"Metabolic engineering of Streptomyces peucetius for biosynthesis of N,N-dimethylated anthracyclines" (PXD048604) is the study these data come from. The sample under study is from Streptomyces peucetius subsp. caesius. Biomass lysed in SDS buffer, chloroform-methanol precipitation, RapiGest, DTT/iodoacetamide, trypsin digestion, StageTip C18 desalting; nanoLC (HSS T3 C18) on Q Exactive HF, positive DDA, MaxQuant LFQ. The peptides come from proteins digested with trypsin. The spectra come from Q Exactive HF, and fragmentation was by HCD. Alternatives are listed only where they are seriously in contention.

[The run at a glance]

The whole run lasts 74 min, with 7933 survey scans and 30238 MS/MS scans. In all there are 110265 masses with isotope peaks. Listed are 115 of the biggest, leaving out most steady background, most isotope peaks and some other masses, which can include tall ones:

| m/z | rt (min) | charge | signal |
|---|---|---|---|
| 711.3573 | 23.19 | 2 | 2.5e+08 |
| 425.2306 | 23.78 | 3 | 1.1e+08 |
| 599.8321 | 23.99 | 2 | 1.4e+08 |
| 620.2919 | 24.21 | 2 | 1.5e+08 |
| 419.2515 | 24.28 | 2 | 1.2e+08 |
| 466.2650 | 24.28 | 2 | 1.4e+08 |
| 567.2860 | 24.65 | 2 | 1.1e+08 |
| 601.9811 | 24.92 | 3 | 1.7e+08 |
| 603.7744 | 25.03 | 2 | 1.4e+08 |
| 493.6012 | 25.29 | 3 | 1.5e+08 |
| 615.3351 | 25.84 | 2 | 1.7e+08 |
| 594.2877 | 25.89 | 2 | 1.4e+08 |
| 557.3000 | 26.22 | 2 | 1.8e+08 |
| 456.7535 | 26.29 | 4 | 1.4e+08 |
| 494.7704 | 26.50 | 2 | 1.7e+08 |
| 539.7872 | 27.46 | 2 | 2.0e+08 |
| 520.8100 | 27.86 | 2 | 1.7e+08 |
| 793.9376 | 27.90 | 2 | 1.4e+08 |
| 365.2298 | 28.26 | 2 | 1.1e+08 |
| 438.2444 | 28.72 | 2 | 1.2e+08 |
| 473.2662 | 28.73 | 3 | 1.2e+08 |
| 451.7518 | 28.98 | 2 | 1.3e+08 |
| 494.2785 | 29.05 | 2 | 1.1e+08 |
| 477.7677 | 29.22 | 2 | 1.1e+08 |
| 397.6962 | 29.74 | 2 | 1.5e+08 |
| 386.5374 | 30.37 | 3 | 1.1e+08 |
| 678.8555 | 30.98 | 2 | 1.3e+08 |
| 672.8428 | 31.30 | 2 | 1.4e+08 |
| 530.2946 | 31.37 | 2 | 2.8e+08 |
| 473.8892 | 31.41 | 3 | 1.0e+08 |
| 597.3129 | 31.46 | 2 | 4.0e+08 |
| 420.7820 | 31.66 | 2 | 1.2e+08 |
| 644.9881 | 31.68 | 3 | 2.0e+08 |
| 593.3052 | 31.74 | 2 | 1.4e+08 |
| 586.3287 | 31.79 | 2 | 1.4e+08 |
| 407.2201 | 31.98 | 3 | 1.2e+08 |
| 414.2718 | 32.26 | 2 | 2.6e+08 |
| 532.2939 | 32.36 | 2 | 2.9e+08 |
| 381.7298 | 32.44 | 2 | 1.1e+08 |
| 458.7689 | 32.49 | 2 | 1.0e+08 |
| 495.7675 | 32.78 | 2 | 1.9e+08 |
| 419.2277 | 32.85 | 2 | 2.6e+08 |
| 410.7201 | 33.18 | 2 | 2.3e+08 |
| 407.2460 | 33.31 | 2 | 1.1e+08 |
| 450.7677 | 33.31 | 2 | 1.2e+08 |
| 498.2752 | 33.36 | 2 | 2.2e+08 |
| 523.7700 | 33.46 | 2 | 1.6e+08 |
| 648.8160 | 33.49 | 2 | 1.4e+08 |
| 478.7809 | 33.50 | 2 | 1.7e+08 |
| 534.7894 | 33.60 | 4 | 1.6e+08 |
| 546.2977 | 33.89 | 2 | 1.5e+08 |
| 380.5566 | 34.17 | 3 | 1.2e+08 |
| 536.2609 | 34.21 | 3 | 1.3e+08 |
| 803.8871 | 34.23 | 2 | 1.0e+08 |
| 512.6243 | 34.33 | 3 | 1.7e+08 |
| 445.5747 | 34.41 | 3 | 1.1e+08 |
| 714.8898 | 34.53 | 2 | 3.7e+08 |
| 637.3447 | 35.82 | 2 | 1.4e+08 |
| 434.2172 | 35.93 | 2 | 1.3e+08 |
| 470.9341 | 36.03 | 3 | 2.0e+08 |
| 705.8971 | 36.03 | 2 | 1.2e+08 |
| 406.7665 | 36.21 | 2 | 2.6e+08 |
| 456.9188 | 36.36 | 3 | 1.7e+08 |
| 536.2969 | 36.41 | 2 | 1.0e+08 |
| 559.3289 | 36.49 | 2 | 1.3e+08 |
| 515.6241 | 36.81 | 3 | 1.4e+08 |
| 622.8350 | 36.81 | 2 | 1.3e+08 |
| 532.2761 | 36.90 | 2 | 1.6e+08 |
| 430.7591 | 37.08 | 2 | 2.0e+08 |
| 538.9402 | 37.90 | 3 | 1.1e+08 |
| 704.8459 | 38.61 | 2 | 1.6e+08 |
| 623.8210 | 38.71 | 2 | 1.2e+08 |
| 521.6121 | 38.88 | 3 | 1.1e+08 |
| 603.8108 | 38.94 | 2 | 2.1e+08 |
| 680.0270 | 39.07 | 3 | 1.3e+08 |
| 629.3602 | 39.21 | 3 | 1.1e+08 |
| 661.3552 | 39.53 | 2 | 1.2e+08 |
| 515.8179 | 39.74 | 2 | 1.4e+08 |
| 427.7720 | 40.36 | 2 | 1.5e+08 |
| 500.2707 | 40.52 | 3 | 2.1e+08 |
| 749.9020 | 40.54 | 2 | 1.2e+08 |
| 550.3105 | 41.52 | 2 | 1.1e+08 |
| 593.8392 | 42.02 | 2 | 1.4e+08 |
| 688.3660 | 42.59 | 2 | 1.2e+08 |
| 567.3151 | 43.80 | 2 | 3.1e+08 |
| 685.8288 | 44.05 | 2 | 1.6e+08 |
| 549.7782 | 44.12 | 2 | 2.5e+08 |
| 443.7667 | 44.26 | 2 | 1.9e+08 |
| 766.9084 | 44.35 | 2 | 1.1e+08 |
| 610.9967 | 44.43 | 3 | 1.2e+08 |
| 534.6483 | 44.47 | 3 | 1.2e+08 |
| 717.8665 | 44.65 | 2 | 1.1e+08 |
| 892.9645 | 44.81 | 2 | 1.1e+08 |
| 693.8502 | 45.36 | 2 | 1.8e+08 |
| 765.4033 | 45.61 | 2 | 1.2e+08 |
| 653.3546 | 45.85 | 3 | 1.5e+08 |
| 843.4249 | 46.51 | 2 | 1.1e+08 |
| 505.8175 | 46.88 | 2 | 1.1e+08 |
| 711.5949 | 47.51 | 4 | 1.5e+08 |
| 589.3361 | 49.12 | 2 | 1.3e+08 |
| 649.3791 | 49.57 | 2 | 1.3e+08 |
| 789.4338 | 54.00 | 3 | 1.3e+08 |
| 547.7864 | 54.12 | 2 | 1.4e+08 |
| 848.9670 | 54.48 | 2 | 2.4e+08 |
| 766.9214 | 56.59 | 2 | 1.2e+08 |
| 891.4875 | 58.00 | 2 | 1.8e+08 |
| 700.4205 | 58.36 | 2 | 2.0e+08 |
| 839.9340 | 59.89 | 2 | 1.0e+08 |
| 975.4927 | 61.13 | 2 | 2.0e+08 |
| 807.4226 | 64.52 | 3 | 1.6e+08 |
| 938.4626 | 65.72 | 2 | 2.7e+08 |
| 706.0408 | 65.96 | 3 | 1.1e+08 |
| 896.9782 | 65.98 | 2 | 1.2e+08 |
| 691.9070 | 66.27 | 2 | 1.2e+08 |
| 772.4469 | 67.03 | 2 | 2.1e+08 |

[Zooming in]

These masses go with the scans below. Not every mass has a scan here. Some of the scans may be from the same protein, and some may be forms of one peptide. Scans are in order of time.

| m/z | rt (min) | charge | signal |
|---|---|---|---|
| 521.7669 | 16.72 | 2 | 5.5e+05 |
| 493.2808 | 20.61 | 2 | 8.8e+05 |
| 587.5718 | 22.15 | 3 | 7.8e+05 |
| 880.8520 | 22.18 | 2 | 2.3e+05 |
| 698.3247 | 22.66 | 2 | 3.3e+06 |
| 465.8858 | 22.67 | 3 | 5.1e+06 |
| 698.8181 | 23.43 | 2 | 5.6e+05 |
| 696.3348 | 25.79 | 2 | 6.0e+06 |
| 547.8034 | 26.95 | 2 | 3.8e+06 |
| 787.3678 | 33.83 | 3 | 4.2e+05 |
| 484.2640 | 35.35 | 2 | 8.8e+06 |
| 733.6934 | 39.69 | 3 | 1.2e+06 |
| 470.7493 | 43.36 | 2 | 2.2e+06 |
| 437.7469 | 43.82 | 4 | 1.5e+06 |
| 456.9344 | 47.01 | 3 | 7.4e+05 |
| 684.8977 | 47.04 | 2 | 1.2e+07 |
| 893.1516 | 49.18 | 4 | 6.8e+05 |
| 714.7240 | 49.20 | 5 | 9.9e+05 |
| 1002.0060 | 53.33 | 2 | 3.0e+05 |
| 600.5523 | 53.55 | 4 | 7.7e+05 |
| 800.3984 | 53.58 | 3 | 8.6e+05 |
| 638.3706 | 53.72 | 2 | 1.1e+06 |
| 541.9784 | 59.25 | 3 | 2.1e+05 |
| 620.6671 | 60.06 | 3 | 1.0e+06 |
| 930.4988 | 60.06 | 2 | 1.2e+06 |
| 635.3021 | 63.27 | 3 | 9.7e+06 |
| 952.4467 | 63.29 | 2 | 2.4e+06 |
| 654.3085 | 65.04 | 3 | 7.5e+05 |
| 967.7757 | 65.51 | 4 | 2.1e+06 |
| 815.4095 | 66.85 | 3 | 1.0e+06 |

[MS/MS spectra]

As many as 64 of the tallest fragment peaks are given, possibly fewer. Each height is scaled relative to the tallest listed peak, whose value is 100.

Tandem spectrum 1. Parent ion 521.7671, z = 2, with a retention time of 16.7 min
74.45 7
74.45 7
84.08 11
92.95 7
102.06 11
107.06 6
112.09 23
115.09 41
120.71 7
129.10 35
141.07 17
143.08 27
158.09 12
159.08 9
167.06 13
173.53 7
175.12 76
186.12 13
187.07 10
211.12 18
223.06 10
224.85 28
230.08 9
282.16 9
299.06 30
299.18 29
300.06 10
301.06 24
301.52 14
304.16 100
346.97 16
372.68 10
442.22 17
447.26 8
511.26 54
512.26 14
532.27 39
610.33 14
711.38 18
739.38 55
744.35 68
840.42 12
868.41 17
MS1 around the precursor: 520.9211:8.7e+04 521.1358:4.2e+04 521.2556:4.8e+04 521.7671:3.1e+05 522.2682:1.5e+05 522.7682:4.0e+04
First choice: AARPDVEER
ID confidence: firm, 99%
Matched peaks: imm(E) 102.06, imm(R-NH3) 112.09, a(2) 115.09, b(2) 143.08, y(1)-NH3 158.09, y(1) 175.12, b(3)-NH3 282.16, b(3) 299.18, y(2) 304.16, y(6)^2+ 372.68, y(7)-NH3^2+ 442.22, b(5) 511.26, y(4) 532.27, b(6) 610.33, a(7) 711.38, b(7) 739.38, y(6) 744.35, a(8) 840.42, b(8) 868.41

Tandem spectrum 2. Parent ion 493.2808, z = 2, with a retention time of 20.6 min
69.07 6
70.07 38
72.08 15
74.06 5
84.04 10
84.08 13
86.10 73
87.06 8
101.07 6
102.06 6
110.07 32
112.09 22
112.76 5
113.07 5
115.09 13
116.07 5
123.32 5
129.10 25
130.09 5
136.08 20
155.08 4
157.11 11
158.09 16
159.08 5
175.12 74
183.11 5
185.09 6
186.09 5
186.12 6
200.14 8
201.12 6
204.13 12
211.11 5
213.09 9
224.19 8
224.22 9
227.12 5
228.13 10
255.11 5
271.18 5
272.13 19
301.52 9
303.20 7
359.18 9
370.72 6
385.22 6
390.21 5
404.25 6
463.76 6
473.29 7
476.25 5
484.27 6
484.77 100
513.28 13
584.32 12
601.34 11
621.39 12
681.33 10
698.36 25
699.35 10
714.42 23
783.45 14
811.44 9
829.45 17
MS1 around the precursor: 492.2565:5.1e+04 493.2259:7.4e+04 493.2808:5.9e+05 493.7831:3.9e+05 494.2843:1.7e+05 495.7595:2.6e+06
First choice: RDIQANIR
ID confidence: firm, 99%
Matched peaks: imm(Q-NH3) 84.04, imm(L/I) 86.10, imm(N) 87.06, imm(Q) 101.07, imm(R-NH3) 112.09, y(1)-H2O 157.11, y(1)-NH3 158.09, y(1) 175.12, int. AN 186.09, int. NI-CO 200.14, int. NI 228.13, b(2)-NH3 255.11, y(2)-NH3 271.18, b(2) 272.13, b(3) 385.22, y(4) 473.29, parent-H2O^2+ 484.27, parent-NH3^2+ 484.77, b(4) 513.28, b(5) 584.32, y(5) 601.34, b(6)-NH3 681.33, b(6) 698.36, y(6) 714.42, a(7) 783.45, b(7) 811.44, y(7) 829.45

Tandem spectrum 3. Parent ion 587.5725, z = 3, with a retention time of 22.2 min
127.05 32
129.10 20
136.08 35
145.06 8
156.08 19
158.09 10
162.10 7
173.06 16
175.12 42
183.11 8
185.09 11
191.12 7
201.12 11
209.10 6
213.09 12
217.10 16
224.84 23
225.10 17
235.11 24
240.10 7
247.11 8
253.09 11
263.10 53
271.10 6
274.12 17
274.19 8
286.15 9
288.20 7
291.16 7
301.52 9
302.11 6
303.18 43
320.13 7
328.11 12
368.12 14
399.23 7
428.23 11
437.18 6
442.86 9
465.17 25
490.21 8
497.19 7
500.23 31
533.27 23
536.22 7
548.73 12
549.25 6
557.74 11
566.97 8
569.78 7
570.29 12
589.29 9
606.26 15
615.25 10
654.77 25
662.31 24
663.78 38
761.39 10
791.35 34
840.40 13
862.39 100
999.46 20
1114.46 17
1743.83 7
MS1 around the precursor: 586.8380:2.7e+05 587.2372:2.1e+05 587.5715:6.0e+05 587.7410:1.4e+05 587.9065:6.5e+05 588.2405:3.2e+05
First choice: GDFDPDDHAEETEQR
ID confidence: firm, 99%
Matched peaks: a(2) 145.06, y(1)-NH3 158.09, b(2) 173.06, y(1) 175.12, int. DP-CO 185.09, int. HA 209.10, int. DP 213.09, int. DH-CO 225.10, int. DF-CO 235.11, int. DH 253.09, int. DF 263.10, y(2)-NH3 286.15, b(3)-H2O 302.11, y(2) 303.18, b(3) 320.13, int. DPD 328.11, int. DDH 368.12, int. PDDH 465.17, y(8)^2+ 500.23, y(4) 533.27, y(9)-H2O^2+ 548.73, y(9)^2+ 557.74, y(10)^2+ 615.25, y(11)-H2O^2+ 654.77, y(5) 662.31, y(11)^2+ 663.78, y(6) 791.35, y(7) 862.39, y(8) 999.46, y(9) 1114.46

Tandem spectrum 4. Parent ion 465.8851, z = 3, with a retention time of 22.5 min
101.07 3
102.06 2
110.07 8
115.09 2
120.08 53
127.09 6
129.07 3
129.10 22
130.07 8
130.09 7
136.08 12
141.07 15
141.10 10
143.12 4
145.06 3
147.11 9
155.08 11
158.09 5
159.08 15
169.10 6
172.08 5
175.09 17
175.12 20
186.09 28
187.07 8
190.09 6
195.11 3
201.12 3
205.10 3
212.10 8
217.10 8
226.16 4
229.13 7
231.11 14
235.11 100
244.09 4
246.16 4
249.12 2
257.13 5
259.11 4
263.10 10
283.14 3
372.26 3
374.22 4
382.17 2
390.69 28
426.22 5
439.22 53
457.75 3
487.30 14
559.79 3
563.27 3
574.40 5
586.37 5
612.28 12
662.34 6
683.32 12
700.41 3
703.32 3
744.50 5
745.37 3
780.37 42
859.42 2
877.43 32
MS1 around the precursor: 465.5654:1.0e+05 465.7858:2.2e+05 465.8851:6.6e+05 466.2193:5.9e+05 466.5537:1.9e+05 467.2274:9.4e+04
First choice: DFGGAAPPAGENHR
ID confidence: firm, 99%
Matched peaks: int. GA-CO 101.07, imm(E) 102.06, imm(H) 110.07, imm(F) 120.08, int. GA 129.07, int. AP-CO 141.10, y(1)-NH3 158.09, int. GE-CO 159.08, int. AP 169.10, y(1) 175.12, int. GGA 186.09, int. GE 187.07, int. PP 195.11, int. FG 205.10, a(2) 235.11, int. EN 244.09, int. GGAA 257.13, b(2) 263.10, y(7)-NH3^2+ 382.17, y(7)^2+ 390.69, y(3) 426.22, y(8)^2+ 439.22, y(5) 612.28, y(6) 683.32, y(7) 780.37, y(8)-H2O 859.42, y(8) 877.43

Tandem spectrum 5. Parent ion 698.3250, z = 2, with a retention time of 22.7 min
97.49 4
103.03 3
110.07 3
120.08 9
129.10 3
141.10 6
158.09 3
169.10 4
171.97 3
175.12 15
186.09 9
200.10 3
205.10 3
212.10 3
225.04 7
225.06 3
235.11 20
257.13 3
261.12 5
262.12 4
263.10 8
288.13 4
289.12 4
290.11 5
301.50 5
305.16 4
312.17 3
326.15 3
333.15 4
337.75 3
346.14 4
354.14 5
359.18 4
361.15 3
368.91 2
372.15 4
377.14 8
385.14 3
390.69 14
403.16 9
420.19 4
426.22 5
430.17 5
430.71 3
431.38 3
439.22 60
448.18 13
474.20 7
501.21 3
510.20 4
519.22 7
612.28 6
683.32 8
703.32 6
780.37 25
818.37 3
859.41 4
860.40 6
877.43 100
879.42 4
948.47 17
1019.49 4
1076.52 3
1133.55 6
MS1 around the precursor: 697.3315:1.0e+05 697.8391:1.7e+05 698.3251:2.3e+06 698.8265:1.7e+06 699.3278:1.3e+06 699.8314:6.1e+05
Same neutral mass as scan 4, at another charge and at about the same time. Recurring here: that scan's y(1), y(3), y(5), y(6), y(7), y(7)^2+, y(8) and y(8)^2+.
First choice: DFGGAAPPAGENHR
ID confidence: firm, 99%
Matched peaks: imm(H) 110.07, imm(F) 120.08, int. AP-CO 141.10, y(1)-NH3 158.09, int. AP 169.10, y(1) 175.12, int. GGA 186.09, int. GAA 200.10, int. FG 205.10, a(2) 235.11, int. GGAA 257.13, int. FGG 262.12, b(2) 263.10, y(2) 312.17, int. FGGA 333.15, b(4) 377.14, y(7)^2+ 390.69, a(5) 420.19, y(3) 426.22, b(5)-H2O 430.17, y(8)-NH3^2+ 430.71, y(8)^2+ 439.22, b(5) 448.18, b(6)-H2O 501.21, b(6) 519.22, y(5) 612.28, y(6) 683.32, y(7) 780.37, y(8)-H2O 859.41, y(8)-NH3 860.40, y(8) 877.43, y(9) 948.47, y(10) 1019.49, y(11) 1076.52, y(12) 1133.55

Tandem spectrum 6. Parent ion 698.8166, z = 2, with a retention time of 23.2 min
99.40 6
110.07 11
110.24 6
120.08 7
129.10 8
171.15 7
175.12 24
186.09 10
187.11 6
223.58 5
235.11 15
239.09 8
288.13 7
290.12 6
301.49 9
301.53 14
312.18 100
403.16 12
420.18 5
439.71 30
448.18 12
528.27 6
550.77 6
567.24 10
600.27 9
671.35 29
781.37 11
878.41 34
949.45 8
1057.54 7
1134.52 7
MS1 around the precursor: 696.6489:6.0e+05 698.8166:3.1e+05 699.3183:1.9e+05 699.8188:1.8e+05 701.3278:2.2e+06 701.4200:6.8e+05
Against scan 5, the neutral mass is about 0.98 Da heavier. Shared peaks include scan 5's b(5), y(1) and y(2). Moved by the same mass, divided by the ion's charge: that scan's y(7) to 781.37, y(8) to 878.41, y(8)^2+ to 439.71, y(9) to 949.45, y(12) to 1134.52.
First choice: DFGGAAPPAGEN(deam)HR
ID confidence: good, 90%
Matched peaks: imm(H) 110.07, imm(F) 120.08, y(1) 175.12, int. GGA 186.09, a(2) 235.11, y(2) 312.18, y(8)^2+ 439.71, b(5) 448.18, int. PPAGEN(deam) 567.24, y(7) 781.37, y(8) 878.41, y(9) 949.45, y(12) 1134.52

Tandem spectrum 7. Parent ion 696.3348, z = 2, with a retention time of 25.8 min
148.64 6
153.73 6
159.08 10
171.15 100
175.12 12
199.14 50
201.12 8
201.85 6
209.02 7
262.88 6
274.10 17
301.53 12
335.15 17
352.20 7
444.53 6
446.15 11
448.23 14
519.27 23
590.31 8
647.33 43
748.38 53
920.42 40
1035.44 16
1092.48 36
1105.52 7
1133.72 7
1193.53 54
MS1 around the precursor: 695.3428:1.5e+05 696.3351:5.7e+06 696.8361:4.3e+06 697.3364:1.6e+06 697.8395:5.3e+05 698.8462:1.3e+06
First choice: VVTGDGDTGAALC(cam)R
ID confidence: firm, 99%
Matched peaks: int. TG 159.08, a(2) 171.15, y(1) 175.12, b(2) 199.14, int. VT 201.12, int. TGD 274.10, y(2) 335.15, y(3) 448.23, y(4) 519.27, y(5) 590.31, y(6) 647.33, y(7) 748.38, y(9) 920.42, y(10) 1035.44, y(11) 1092.48, y(12) 1193.53

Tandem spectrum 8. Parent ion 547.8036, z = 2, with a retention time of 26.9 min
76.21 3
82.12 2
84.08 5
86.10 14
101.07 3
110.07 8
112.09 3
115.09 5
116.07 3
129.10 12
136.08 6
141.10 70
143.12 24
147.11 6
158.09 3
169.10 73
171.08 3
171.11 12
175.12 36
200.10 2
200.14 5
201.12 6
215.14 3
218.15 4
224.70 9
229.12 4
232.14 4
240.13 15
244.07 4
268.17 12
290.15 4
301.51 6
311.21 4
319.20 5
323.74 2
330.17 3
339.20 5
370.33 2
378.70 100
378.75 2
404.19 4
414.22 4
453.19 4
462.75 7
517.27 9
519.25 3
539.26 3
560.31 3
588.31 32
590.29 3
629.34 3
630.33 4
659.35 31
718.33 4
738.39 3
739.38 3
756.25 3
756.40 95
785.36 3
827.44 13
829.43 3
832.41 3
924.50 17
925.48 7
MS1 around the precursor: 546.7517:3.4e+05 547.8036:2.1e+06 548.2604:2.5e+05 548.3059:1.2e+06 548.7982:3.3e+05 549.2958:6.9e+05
First choice: VAPAPAALNDR
ID confidence: firm, 99%
Source protein: Malate synthase (aceB, A0ABY6IER1)
Matched peaks: imm(L/I) 86.10, imm(R-NH3) 112.09, int. AP-CO 141.10, a(2) 143.12, y(1)-NH3 158.09, int. AP 169.10, b(2) 171.11, y(1) 175.12, int. APA 240.13, b(3) 268.17, y(2) 290.15, a(4) 311.21, b(4) 339.20, y(7)^2+ 378.70, y(3) 404.19, y(8)^2+ 414.22, y(9)^2+ 462.75, y(4) 517.27, y(5) 588.31, y(6) 659.35, y(7)-H2O 738.39, y(7)-NH3 739.38, y(7) 756.40, y(8) 827.44, y(9) 924.50

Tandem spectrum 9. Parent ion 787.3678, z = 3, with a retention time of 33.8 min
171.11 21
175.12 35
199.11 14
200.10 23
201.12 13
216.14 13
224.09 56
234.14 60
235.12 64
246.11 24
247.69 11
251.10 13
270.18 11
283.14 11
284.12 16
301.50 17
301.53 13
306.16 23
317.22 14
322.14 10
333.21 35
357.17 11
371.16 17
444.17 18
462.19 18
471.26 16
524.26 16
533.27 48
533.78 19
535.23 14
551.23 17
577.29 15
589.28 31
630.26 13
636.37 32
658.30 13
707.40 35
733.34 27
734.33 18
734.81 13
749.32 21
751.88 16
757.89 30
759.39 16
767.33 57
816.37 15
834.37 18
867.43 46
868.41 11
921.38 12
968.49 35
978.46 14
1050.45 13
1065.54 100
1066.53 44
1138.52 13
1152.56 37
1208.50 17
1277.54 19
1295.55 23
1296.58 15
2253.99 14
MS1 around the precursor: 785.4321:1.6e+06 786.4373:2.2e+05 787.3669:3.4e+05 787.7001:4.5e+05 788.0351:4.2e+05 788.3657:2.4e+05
First choice: SGTTDPHAPGESASPTC(cam)AGFVVSK
ID confidence: firm, 99%
Source protein: Ribonuclease P protein component (rnpA, A0ABY6I8F5)
Matched peaks: int. PT-CO 171.11, int. PT 199.11, y(2)-H2O 216.14, y(2) 234.14, int. PH 235.12, b(3) 246.11, int. PGE 284.12, int. PHA 306.16, y(3) 333.21, int. ASPT 357.17, int. PGES 371.16, b(5)-H2O 444.17, b(5) 462.19, y(10)-H2O^2+ 524.26, y(10)^2+ 533.27, int. PHAPGE 589.28, y(6) 636.37, y(7) 707.40, b(8)-H2O 749.32, b(8) 767.33, y(8) 867.43, y(9) 968.49, b(11) 1050.45, y(10) 1065.54, y(11) 1152.56, b(13) 1208.50, b(14)-H2O 1277.54, b(14) 1295.55

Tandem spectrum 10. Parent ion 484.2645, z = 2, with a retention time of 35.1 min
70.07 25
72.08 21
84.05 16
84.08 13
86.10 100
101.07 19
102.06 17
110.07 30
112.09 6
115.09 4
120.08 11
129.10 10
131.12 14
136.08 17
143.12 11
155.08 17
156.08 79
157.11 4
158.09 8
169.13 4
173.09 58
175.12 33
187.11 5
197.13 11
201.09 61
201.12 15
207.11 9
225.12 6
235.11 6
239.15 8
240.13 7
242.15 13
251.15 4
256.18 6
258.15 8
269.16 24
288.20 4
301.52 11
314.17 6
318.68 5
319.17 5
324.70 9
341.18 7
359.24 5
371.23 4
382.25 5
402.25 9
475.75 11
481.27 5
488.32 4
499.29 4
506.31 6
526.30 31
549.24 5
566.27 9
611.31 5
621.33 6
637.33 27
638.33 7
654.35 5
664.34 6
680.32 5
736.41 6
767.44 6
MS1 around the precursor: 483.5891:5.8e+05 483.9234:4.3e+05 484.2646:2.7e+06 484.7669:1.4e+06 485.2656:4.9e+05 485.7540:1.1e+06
First choice: AELQGSLLH
ID confidence: firm, 99%
Source protein: a variant or close relative of Roadblock/LC7 domain-containing protein (OGH68_26220, A0ABY6IIF8)
Matched peaks: imm(E-H2O) 84.05, imm(L/I) 86.10, imm(Q) 101.07, imm(E) 102.06, imm(H) 110.07, y(1) 156.08, a(2) 173.09, b(2) 201.09, int. SL 201.12, int. GSL-H2O 240.13, int. LQ 242.15, y(2)-H2O 251.15, int. GSL 258.15, y(2) 269.16, b(3) 314.17, y(6)-H2O^2+ 318.68, y(3) 382.25, parent-NH3^2+ 475.75, y(5) 526.30, y(6)-NH3 637.33, y(6) 654.35, y(7) 767.44

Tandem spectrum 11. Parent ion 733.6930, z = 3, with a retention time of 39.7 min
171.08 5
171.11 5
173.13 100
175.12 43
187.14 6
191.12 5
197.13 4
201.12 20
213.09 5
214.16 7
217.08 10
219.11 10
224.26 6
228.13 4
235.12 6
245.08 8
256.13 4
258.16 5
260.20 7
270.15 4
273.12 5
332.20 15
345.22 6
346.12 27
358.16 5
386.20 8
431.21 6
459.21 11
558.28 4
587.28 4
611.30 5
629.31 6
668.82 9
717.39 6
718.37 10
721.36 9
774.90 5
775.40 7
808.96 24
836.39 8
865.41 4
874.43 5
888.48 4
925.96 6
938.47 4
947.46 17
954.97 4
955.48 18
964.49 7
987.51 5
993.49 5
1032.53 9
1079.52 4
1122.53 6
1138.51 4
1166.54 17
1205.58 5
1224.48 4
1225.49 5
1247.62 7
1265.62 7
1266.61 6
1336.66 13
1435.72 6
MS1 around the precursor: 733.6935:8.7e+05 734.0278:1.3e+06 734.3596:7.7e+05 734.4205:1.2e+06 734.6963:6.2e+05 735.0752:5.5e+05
First choice: DPDDVAVLLDWPVDGSAGAAGR isolated at M+3
ID confidence: speculative, 35%
Other possibilities: M(ox)AAAHTPRESWRAAALGAC(cam)R - speculative, 15%
Matched peaks under the best match: y(1) 175.12, b(2) 213.09, b(12) 1336.66, b(13) 1435.72

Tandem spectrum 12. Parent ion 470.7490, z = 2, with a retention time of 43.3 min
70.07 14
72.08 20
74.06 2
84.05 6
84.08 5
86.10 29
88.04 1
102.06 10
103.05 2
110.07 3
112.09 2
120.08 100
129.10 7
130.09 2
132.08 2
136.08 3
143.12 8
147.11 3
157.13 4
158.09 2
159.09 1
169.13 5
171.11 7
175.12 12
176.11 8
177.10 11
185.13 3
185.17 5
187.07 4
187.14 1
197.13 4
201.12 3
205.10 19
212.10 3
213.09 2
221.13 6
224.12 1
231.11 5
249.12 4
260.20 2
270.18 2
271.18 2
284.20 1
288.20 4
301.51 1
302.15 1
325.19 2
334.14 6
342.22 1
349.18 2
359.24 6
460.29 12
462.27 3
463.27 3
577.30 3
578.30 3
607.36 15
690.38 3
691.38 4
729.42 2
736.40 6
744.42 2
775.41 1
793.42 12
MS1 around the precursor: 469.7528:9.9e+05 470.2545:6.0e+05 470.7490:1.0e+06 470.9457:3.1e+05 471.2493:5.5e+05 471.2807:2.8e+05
First choice: FGEFTALR
ID confidence: firm, 99%
Matched peaks: imm(T) 74.06, imm(E-H2O) 84.05, imm(L/I) 86.10, imm(E) 102.06, imm(R-NH3) 112.09, imm(F) 120.08, int. AL-CO 157.13, y(1)-NH3 158.09, y(1) 175.12, a(2) 177.10, int. AL 185.13, int. GE 187.07, b(2) 205.10, int. FT-CO 221.13, int. FT-H2O 231.11, int. FT 249.12, y(2)-NH3 271.18, y(2) 288.20, b(3) 334.14, y(3)-NH3 342.22, y(3) 359.24, y(4) 460.29, y(5) 607.36, y(6) 736.40, y(7)-H2O 775.41, y(7) 793.42

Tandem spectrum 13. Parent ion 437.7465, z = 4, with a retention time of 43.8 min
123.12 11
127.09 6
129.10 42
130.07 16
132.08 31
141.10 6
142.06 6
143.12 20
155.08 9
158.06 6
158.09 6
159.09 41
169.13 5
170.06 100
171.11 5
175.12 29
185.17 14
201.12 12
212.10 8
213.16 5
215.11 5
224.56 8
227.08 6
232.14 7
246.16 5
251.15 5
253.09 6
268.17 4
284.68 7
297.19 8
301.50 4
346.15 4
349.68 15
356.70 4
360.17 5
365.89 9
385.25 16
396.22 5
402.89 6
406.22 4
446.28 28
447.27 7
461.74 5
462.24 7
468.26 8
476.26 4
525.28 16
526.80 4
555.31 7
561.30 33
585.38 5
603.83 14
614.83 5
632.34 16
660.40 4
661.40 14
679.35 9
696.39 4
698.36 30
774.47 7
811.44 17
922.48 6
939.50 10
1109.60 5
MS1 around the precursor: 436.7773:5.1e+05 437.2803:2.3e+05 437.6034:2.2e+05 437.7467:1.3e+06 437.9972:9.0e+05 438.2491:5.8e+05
First choice: WGIKGPGLQLHDSLAR
ID confidence: firm, 99%
Matched peaks: int. GP-CO 127.09, int. GI-CO 143.12, int. GP 155.08, y(1)-NH3 158.09, imm(W) 159.09, int. GI 171.11, y(1) 175.12, int. SL 201.12, int. GPG 212.10, y(2) 246.16, int. LH 251.15, int. HD 253.09, int. PGL 268.17, y(6)^2+ 349.68, int. PGLQ 396.22, y(11)^3+ 402.89, y(7)^2+ 406.22, y(4) 446.28, y(8)-NH3^2+ 461.74, b(4)-NH3 468.26, b(15)^3+ 525.28, y(9)^2+ 526.80, y(10)^2+ 555.31, y(5) 561.30, y(11)^2+ 603.83, y(12)^2+ 632.34, b(7)-NH3 679.35, y(6) 698.36, y(7) 811.44, y(8)-NH3 922.48, y(8) 939.50, y(10) 1109.60

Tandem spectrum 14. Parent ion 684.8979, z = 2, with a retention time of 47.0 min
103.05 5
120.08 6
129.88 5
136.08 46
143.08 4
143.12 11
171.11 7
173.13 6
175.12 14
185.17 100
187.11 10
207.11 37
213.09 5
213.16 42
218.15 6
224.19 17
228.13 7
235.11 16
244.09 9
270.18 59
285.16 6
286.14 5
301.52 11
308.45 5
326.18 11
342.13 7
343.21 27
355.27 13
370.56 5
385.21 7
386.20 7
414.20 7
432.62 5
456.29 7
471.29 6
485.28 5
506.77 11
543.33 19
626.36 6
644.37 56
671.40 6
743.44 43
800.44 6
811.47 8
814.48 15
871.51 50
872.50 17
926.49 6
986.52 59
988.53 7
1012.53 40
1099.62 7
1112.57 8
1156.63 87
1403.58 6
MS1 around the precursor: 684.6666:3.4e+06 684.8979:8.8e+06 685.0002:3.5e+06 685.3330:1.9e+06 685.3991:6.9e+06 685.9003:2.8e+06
First choice: IVGLDGAVTSLPAR
ID confidence: firm, 99%
Matched peaks: int. GL-CO 143.12, int. GL 171.11, y(1) 175.12, a(2) 185.17, b(2) 213.16, int. GAV 228.13, int. DGA 244.09, b(3) 270.18, int. GLD 286.14, y(3)-NH3 326.18, y(3) 343.21, int. VGLD 385.21, y(4) 456.29, y(5) 543.33, y(6) 644.37, y(7) 743.44, y(8) 814.48, y(9) 871.51, y(10) 986.52, y(12) 1156.63

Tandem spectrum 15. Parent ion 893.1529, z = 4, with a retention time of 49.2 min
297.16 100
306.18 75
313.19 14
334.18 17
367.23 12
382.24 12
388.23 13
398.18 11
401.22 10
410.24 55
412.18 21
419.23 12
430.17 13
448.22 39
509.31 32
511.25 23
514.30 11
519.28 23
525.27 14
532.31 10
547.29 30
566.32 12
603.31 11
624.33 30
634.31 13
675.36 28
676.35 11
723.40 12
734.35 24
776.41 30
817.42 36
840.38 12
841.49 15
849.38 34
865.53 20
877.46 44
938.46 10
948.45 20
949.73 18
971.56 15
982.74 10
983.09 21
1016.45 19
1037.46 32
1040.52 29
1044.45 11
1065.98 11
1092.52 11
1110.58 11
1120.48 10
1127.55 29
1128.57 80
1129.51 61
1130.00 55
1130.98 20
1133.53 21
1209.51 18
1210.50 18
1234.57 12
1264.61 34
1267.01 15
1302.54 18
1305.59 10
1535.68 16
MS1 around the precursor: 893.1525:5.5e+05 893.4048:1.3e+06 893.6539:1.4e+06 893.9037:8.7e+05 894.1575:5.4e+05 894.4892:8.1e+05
First choice: VDPQALVGWADC(cam)PSPC(cam)HHYDHSYTTGVMGGVR
ID confidence: firm, 99%
Matched peaks: int. PQA 297.16, int. QAL 313.19, y(4) 388.23, int. PQAL 410.24, int. DPQA 412.18, int. GWAD 430.17, int. PQALV 509.31, b(5) 511.25, y(5) 519.28, b(6) 624.33, y(7) 675.36, b(7) 723.40, y(8) 776.41, y(15)^2+ 840.38, y(9) 877.46, y(25)^3+ 949.73, y(26)^3+ 982.74, y(18)^2+ 1037.46, y(10) 1040.52, y(20)-H2O^2+ 1120.48, y(11) 1127.55, y(20)^2+ 1129.51, y(21)^2+ 1209.51, y(12) 1264.61, y(22)^2+ 1267.01, y(23)^2+ 1302.54

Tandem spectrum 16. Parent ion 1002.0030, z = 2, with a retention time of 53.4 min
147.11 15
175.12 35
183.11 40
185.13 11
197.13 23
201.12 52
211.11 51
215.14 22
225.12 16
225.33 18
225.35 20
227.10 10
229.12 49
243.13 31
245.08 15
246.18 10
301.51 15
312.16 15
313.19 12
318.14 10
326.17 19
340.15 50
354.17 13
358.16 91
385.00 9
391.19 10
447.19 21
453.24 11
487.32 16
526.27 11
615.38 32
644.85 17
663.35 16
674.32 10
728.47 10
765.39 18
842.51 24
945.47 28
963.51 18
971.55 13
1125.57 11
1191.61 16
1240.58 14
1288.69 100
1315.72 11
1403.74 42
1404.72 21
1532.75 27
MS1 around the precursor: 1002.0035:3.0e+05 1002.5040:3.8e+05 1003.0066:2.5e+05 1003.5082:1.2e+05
First choice: EVEIEDPYE(cam)NLGAQLVK
ID confidence: tentative, 45%
Matched peaks: y(1) 147.11, a(2) 201.12, b(2)-H2O 211.11, int. EI-CO 215.14, int. EI-H2O 225.12, b(2) 229.12, int. EI 243.13, int. ED 245.08, y(2) 246.18, int. AQL 313.19, b(3)-H2O 340.15, b(3) 358.16, int. PYE(cam) 447.19, b(4)-H2O 453.24, y(4) 487.32, y(6) 615.38, y(11)^2+ 644.85, int. PYE(cam)NL 674.32, y(7) 728.47, y(8) 842.51, y(11) 1288.69

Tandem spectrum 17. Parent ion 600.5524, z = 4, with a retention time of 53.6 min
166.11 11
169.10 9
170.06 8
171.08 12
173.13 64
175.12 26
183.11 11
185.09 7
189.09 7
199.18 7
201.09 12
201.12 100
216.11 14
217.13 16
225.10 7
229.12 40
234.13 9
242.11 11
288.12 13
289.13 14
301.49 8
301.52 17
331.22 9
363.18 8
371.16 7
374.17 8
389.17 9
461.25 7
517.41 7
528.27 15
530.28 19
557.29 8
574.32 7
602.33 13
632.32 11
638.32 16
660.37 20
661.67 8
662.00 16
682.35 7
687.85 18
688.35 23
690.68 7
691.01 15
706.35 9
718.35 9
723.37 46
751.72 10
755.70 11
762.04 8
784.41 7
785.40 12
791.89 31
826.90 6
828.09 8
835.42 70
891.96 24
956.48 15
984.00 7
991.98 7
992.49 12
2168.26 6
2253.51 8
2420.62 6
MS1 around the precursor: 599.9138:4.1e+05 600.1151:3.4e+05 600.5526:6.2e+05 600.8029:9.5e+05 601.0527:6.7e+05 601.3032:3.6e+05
First choice: VETSAELSHAVSEAERELGATGR
ID confidence: firm, 99%
Matched peaks: int. TS-H2O 171.08, y(1) 175.12, int. TS 189.09, int. AE 201.09, a(2) 201.12, int. SH 225.10, b(2) 229.12, int. SAE 288.12, int. ETSA 389.17, y(5) 461.25, y(15)^3+ 528.27, y(10)^2+ 530.28, y(16)^3+ 557.29, y(6) 574.32, y(12)^2+ 638.32, y(19)^3+ 661.67, y(19)^3+ iso1 662.00, y(13)^2+ 687.85, y(13)^2+ iso1 688.35, y(20)^3+ 690.68, y(20)^3+ iso1 691.01, y(14)^2+ 723.37, y(15)^2+ 791.89, y(16)-NH3^2+ 826.90, y(16)^2+ 835.42, y(17)^2+ 891.96, y(18)^2+ 956.48

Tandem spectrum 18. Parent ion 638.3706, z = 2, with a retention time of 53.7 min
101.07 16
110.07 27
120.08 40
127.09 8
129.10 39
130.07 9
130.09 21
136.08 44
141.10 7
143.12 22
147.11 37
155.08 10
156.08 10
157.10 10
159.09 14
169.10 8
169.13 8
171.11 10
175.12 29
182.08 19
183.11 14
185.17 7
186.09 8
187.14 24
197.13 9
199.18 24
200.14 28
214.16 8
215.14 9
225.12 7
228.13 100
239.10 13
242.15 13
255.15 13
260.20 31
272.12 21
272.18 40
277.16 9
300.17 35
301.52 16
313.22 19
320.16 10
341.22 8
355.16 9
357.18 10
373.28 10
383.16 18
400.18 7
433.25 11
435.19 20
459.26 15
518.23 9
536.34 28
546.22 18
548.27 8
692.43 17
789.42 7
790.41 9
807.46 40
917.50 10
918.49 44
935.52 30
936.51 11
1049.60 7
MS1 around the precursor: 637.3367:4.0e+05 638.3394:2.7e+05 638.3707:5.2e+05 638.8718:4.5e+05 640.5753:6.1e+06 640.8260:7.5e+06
First choice: GGLIQDGVYILK
ID confidence: firm, 99%
Matched peaks: imm(Q) 101.07, y(1)-H2O 129.10, y(1)-NH3 130.09, imm(Y) 136.08, y(1) 147.11, a(3) 200.14, b(3) 228.13, y(2) 260.20, int. DGV 272.12, a(4) 313.22, int. GVY 320.16, b(4) 341.22, int. IQD 357.18, y(3) 373.28, int. QDGV 400.18, int. GVYI 433.25, int. DGVY 435.19, y(8)-H2O^2+ 459.26, y(4) 536.34, y(6) 692.43, y(7) 807.46, y(8)-H2O 917.50, y(8)-NH3 918.49, y(8) 935.52

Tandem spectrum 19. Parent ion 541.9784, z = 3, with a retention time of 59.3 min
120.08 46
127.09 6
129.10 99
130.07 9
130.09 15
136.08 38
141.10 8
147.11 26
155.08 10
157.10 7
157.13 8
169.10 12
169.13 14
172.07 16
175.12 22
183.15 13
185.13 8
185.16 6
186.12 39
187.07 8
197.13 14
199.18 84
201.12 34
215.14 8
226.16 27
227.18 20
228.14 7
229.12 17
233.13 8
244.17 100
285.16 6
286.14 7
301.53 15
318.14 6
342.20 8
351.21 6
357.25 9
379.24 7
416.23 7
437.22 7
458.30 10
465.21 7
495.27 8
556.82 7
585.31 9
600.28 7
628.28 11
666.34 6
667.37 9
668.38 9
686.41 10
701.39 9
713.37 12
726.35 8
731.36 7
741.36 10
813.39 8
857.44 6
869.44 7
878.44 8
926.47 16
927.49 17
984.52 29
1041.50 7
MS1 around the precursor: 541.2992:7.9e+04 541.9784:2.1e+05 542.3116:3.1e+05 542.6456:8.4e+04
First choice: LLDLGKGPYFYLPK
ID confidence: firm, 99%
Source protein: Malate synthase (aceB, A0ABY6IER1)
Matched peaks: imm(F) 120.08, y(1)-H2O 129.10, y(1)-NH3 130.09, imm(Y) 136.08, y(1) 147.11, a(2) 199.18, y(2)-H2O 226.16, b(2) 227.18, y(2) 244.17, int. DLG 286.14, int. GPY 318.14, b(3) 342.20, y(3) 357.25, int. GPYF 465.21, y(9)^2+ 556.82, y(10)^2+ 585.31, y(5) 667.37, y(7) 927.49, y(8) 984.52

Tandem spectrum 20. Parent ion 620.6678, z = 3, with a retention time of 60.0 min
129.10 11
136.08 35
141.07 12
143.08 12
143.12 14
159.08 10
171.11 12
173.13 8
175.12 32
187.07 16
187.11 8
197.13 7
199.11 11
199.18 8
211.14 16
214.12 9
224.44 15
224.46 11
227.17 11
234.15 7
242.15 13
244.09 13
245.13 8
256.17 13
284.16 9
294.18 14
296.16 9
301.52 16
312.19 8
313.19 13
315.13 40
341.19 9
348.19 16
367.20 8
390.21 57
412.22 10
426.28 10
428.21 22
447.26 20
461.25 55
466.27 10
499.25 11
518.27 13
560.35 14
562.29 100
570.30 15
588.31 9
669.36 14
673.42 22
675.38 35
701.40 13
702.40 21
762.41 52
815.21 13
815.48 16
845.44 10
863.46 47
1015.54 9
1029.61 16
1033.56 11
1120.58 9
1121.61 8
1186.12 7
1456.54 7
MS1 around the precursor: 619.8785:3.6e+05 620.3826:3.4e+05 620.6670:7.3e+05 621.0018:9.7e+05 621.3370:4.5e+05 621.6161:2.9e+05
First choice: ADQLAAVASGLTSLTAGASR
ID confidence: firm, 99%
Source protein: Roadblock/LC7 domain-containing protein (OGH68_26220, A0ABY6IIF8)
Matched peaks: int. AA 143.08, int. AV-CO 143.12, a(2) 159.08, int. AV 171.11, y(1) 175.12, b(2) 187.07, int. QL 242.15, int. DQ 244.09, y(2)-NH3 245.13, int. LAA 256.17, b(3) 315.13, y(4) 390.21, b(4) 428.21, y(5) 461.25, b(5) 499.25, y(6) 562.29, b(7) 669.36, y(7) 675.38, y(8) 762.41, y(9)-H2O 845.44, y(9) 863.46, y(11) 1033.56

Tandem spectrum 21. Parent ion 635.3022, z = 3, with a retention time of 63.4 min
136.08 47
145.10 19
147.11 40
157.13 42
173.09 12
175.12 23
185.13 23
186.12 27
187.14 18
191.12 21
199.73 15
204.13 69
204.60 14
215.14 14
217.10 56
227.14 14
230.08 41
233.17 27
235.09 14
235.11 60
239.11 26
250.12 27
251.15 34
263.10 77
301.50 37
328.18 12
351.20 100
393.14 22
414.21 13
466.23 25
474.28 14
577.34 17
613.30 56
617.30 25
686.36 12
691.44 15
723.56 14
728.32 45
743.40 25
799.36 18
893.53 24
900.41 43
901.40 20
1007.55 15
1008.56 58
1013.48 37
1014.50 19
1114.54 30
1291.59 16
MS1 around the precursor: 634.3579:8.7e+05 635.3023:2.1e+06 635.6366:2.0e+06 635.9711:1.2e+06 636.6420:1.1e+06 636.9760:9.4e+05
First choice: FDNYLHTLTADFDFGK
ID confidence: firm, 99%
Matched peaks: imm(Y) 136.08, int. TA-CO 145.10, y(1) 147.11, int. TA 173.09, y(2)-H2O 186.12, int. TL-CO 187.14, y(2) 204.13, int. TL 215.14, int. DN 230.08, a(2) 235.11, int. HT 239.11, int. LH 251.15, b(2) 263.10, y(3) 351.20, int. DNY 393.14, int. YLH 414.21, y(4) 466.23, y(5) 613.30, y(11)-H2O^2+ 617.30, y(6) 728.32, y(7) 799.36, y(8) 900.41, y(10) 1114.54, b(11) 1291.59

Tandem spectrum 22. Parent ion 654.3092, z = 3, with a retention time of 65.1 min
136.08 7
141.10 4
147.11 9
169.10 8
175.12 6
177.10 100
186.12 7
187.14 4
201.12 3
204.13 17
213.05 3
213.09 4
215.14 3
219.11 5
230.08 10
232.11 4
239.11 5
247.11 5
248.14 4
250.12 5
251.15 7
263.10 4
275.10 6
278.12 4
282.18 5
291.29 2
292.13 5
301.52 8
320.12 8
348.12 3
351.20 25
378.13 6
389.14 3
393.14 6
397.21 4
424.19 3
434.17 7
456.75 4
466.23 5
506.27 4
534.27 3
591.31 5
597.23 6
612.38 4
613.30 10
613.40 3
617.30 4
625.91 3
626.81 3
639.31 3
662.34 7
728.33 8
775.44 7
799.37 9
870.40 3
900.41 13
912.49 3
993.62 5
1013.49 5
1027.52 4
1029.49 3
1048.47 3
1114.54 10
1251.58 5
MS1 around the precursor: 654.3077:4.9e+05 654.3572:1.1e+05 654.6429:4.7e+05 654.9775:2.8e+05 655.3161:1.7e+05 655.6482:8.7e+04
Against scan 21, the neutral mass is about 57.02 Da heavier. The peaks in common include that scan's y(2), y(3), y(4), y(5), y(6), y(7), y(8) and y(10). Shifted by that mass: that scan's b(2) to 320.12.
First choice: (cam)-FDNYLHTLTADFDFGK
ID confidence: fair, 70%
Matched peaks: imm(Y) 136.08, y(1) 147.11, a(1) 177.10, y(2)-H2O 186.12, int. TL-CO 187.14, y(2) 204.13, int. TL 215.14, int. DN 230.08, int. HT 239.11, int. NY-CO 250.12, int. LH 251.15, int. DF 263.10, int. NY 278.12, a(2) 292.13, b(2) 320.12, y(3) 351.20, int. DFD 378.13, int. DNY 393.14, b(6)^2+ 424.19, b(3) 434.17, y(4) 466.23, b(4) 597.23, y(5) 613.30, b(10)^2+ 617.30, y(6) 728.33, y(7) 799.37, b(14)-H2O^2+ 870.40, y(8) 900.41, y(9) 1013.49, y(10) 1114.54

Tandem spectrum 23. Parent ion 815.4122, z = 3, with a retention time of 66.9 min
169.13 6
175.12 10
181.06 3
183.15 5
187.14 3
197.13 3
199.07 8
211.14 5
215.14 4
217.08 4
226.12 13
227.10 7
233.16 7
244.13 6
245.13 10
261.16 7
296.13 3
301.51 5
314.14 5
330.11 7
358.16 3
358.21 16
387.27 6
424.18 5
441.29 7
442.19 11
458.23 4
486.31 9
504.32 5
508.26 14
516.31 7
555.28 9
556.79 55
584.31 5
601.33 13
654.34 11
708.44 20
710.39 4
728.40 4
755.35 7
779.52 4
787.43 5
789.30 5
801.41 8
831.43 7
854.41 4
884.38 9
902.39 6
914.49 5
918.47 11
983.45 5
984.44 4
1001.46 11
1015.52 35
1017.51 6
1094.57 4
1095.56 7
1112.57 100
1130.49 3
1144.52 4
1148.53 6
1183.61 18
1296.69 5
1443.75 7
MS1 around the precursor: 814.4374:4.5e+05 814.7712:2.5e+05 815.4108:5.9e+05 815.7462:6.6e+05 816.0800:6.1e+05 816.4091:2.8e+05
First choice: ESMPESQLVFLAPPSWEELVR
ID confidence: firm, 99%
Matched peaks: y(1) 175.12, b(2)-H2O 199.07, b(2) 217.08, int. PE 227.10, int. FL-CO 233.16, int. FL 261.16, int. PES-H2O 296.13, int. PES 314.14, b(3)-H2O 330.11, y(3) 387.27, int. PESQ 442.19, int. ESQL 458.23, y(8)^2+ 508.26, y(4) 516.31, int. PESQL 555.28, y(9)^2+ 556.79, int. PESQLV 654.34, b(7) 789.30, y(6) 831.43, b(8)-H2O 884.38, b(8) 902.39, y(7) 918.47, b(9)-H2O 983.45, b(9)-NH3 984.44, b(9) 1001.46, y(8) 1015.52, y(9)-H2O 1094.57, y(9)-NH3 1095.56, y(9) 1112.57, b(10) 1148.53, y(10) 1183.61, y(11) 1296.69, y(12) 1443.75

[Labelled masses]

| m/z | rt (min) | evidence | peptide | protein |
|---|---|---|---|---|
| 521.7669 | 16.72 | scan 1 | AARPDVEER | - |
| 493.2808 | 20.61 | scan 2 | RDIQANIR | - |
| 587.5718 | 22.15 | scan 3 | GDFDPDDHAEETEQR | - |
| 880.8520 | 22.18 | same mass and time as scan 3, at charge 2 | GDFDPDDHAEETEQR | - |
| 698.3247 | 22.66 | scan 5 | DFGGAAPPAGENHR | - |
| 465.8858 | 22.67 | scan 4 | DFGGAAPPAGENHR | - |
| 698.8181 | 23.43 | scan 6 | DFGGAAPPAGEN(deam)HR | - |
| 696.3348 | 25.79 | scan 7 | VVTGDGDTGAALC(cam)R | - |
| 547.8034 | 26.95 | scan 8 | VAPAPAALNDR | aceB |
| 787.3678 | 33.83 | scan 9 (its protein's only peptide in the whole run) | SGTTDPHAPGESASPTC(cam)AGFVVSK | rnpA (rests on one peptide) |
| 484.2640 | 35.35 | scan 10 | AELQGSLLH | a variant or close relative of Roadblock/LC7 domain-containing protein (A0ABY6IIF8) |
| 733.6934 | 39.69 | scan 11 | DPDDVAVLLDWPVDGSAGAAGR isolated at M+3 (only a guess) | - |
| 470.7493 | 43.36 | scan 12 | FGEFTALR | - |
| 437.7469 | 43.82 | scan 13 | WGIKGPGLQLHDSLAR | - |
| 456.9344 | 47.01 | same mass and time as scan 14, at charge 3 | IVGLDGAVTSLPAR | - |
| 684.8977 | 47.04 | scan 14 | IVGLDGAVTSLPAR | - |
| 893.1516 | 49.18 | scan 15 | VDPQALVGWADC(cam)PSPC(cam)HHYDHSYTTGVMGGVR | - |
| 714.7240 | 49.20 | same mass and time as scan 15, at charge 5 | VDPQALVGWADC(cam)PSPC(cam)HHYDHSYTTGVMGGVR | - |
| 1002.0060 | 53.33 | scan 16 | EVEIEDPYE(cam)NLGAQLVK (only a guess) | - |
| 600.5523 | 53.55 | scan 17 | VETSAELSHAVSEAERELGATGR | - |
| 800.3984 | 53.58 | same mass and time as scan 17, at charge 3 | VETSAELSHAVSEAERELGATGR | - |
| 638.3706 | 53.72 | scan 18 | GGLIQDGVYILK | - |
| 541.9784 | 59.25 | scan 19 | LLDLGKGPYFYLPK | aceB |
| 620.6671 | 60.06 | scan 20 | ADQLAAVASGLTSLTAGASR | Roadblock/LC7 domain-containing protein (A0ABY6IIF8) |
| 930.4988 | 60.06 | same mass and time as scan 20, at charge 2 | ADQLAAVASGLTSLTAGASR | Roadblock/LC7 domain-containing protein (A0ABY6IIF8) |
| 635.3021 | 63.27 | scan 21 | FDNYLHTLTADFDFGK | - |
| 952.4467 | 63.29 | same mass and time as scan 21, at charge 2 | FDNYLHTLTADFDFGK | - |
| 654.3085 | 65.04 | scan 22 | (cam)-FDNYLHTLTADFDFGK (uncertain) | - |
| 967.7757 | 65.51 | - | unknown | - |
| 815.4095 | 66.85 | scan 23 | ESMPESQLVFLAPPSWEELVR | - |

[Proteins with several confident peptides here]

- Scans 8 and 19: 2 peptides of Malate synthase (aceB, A0ABY6IER1). These scans cover residues 80-90 and 205-218 of its 540 residues.
- Scans 10 and 20: 2 peptides of Roadblock/LC7 domain-containing protein (OGH68_26220, A0ABY6IIF8) or of its close relatives.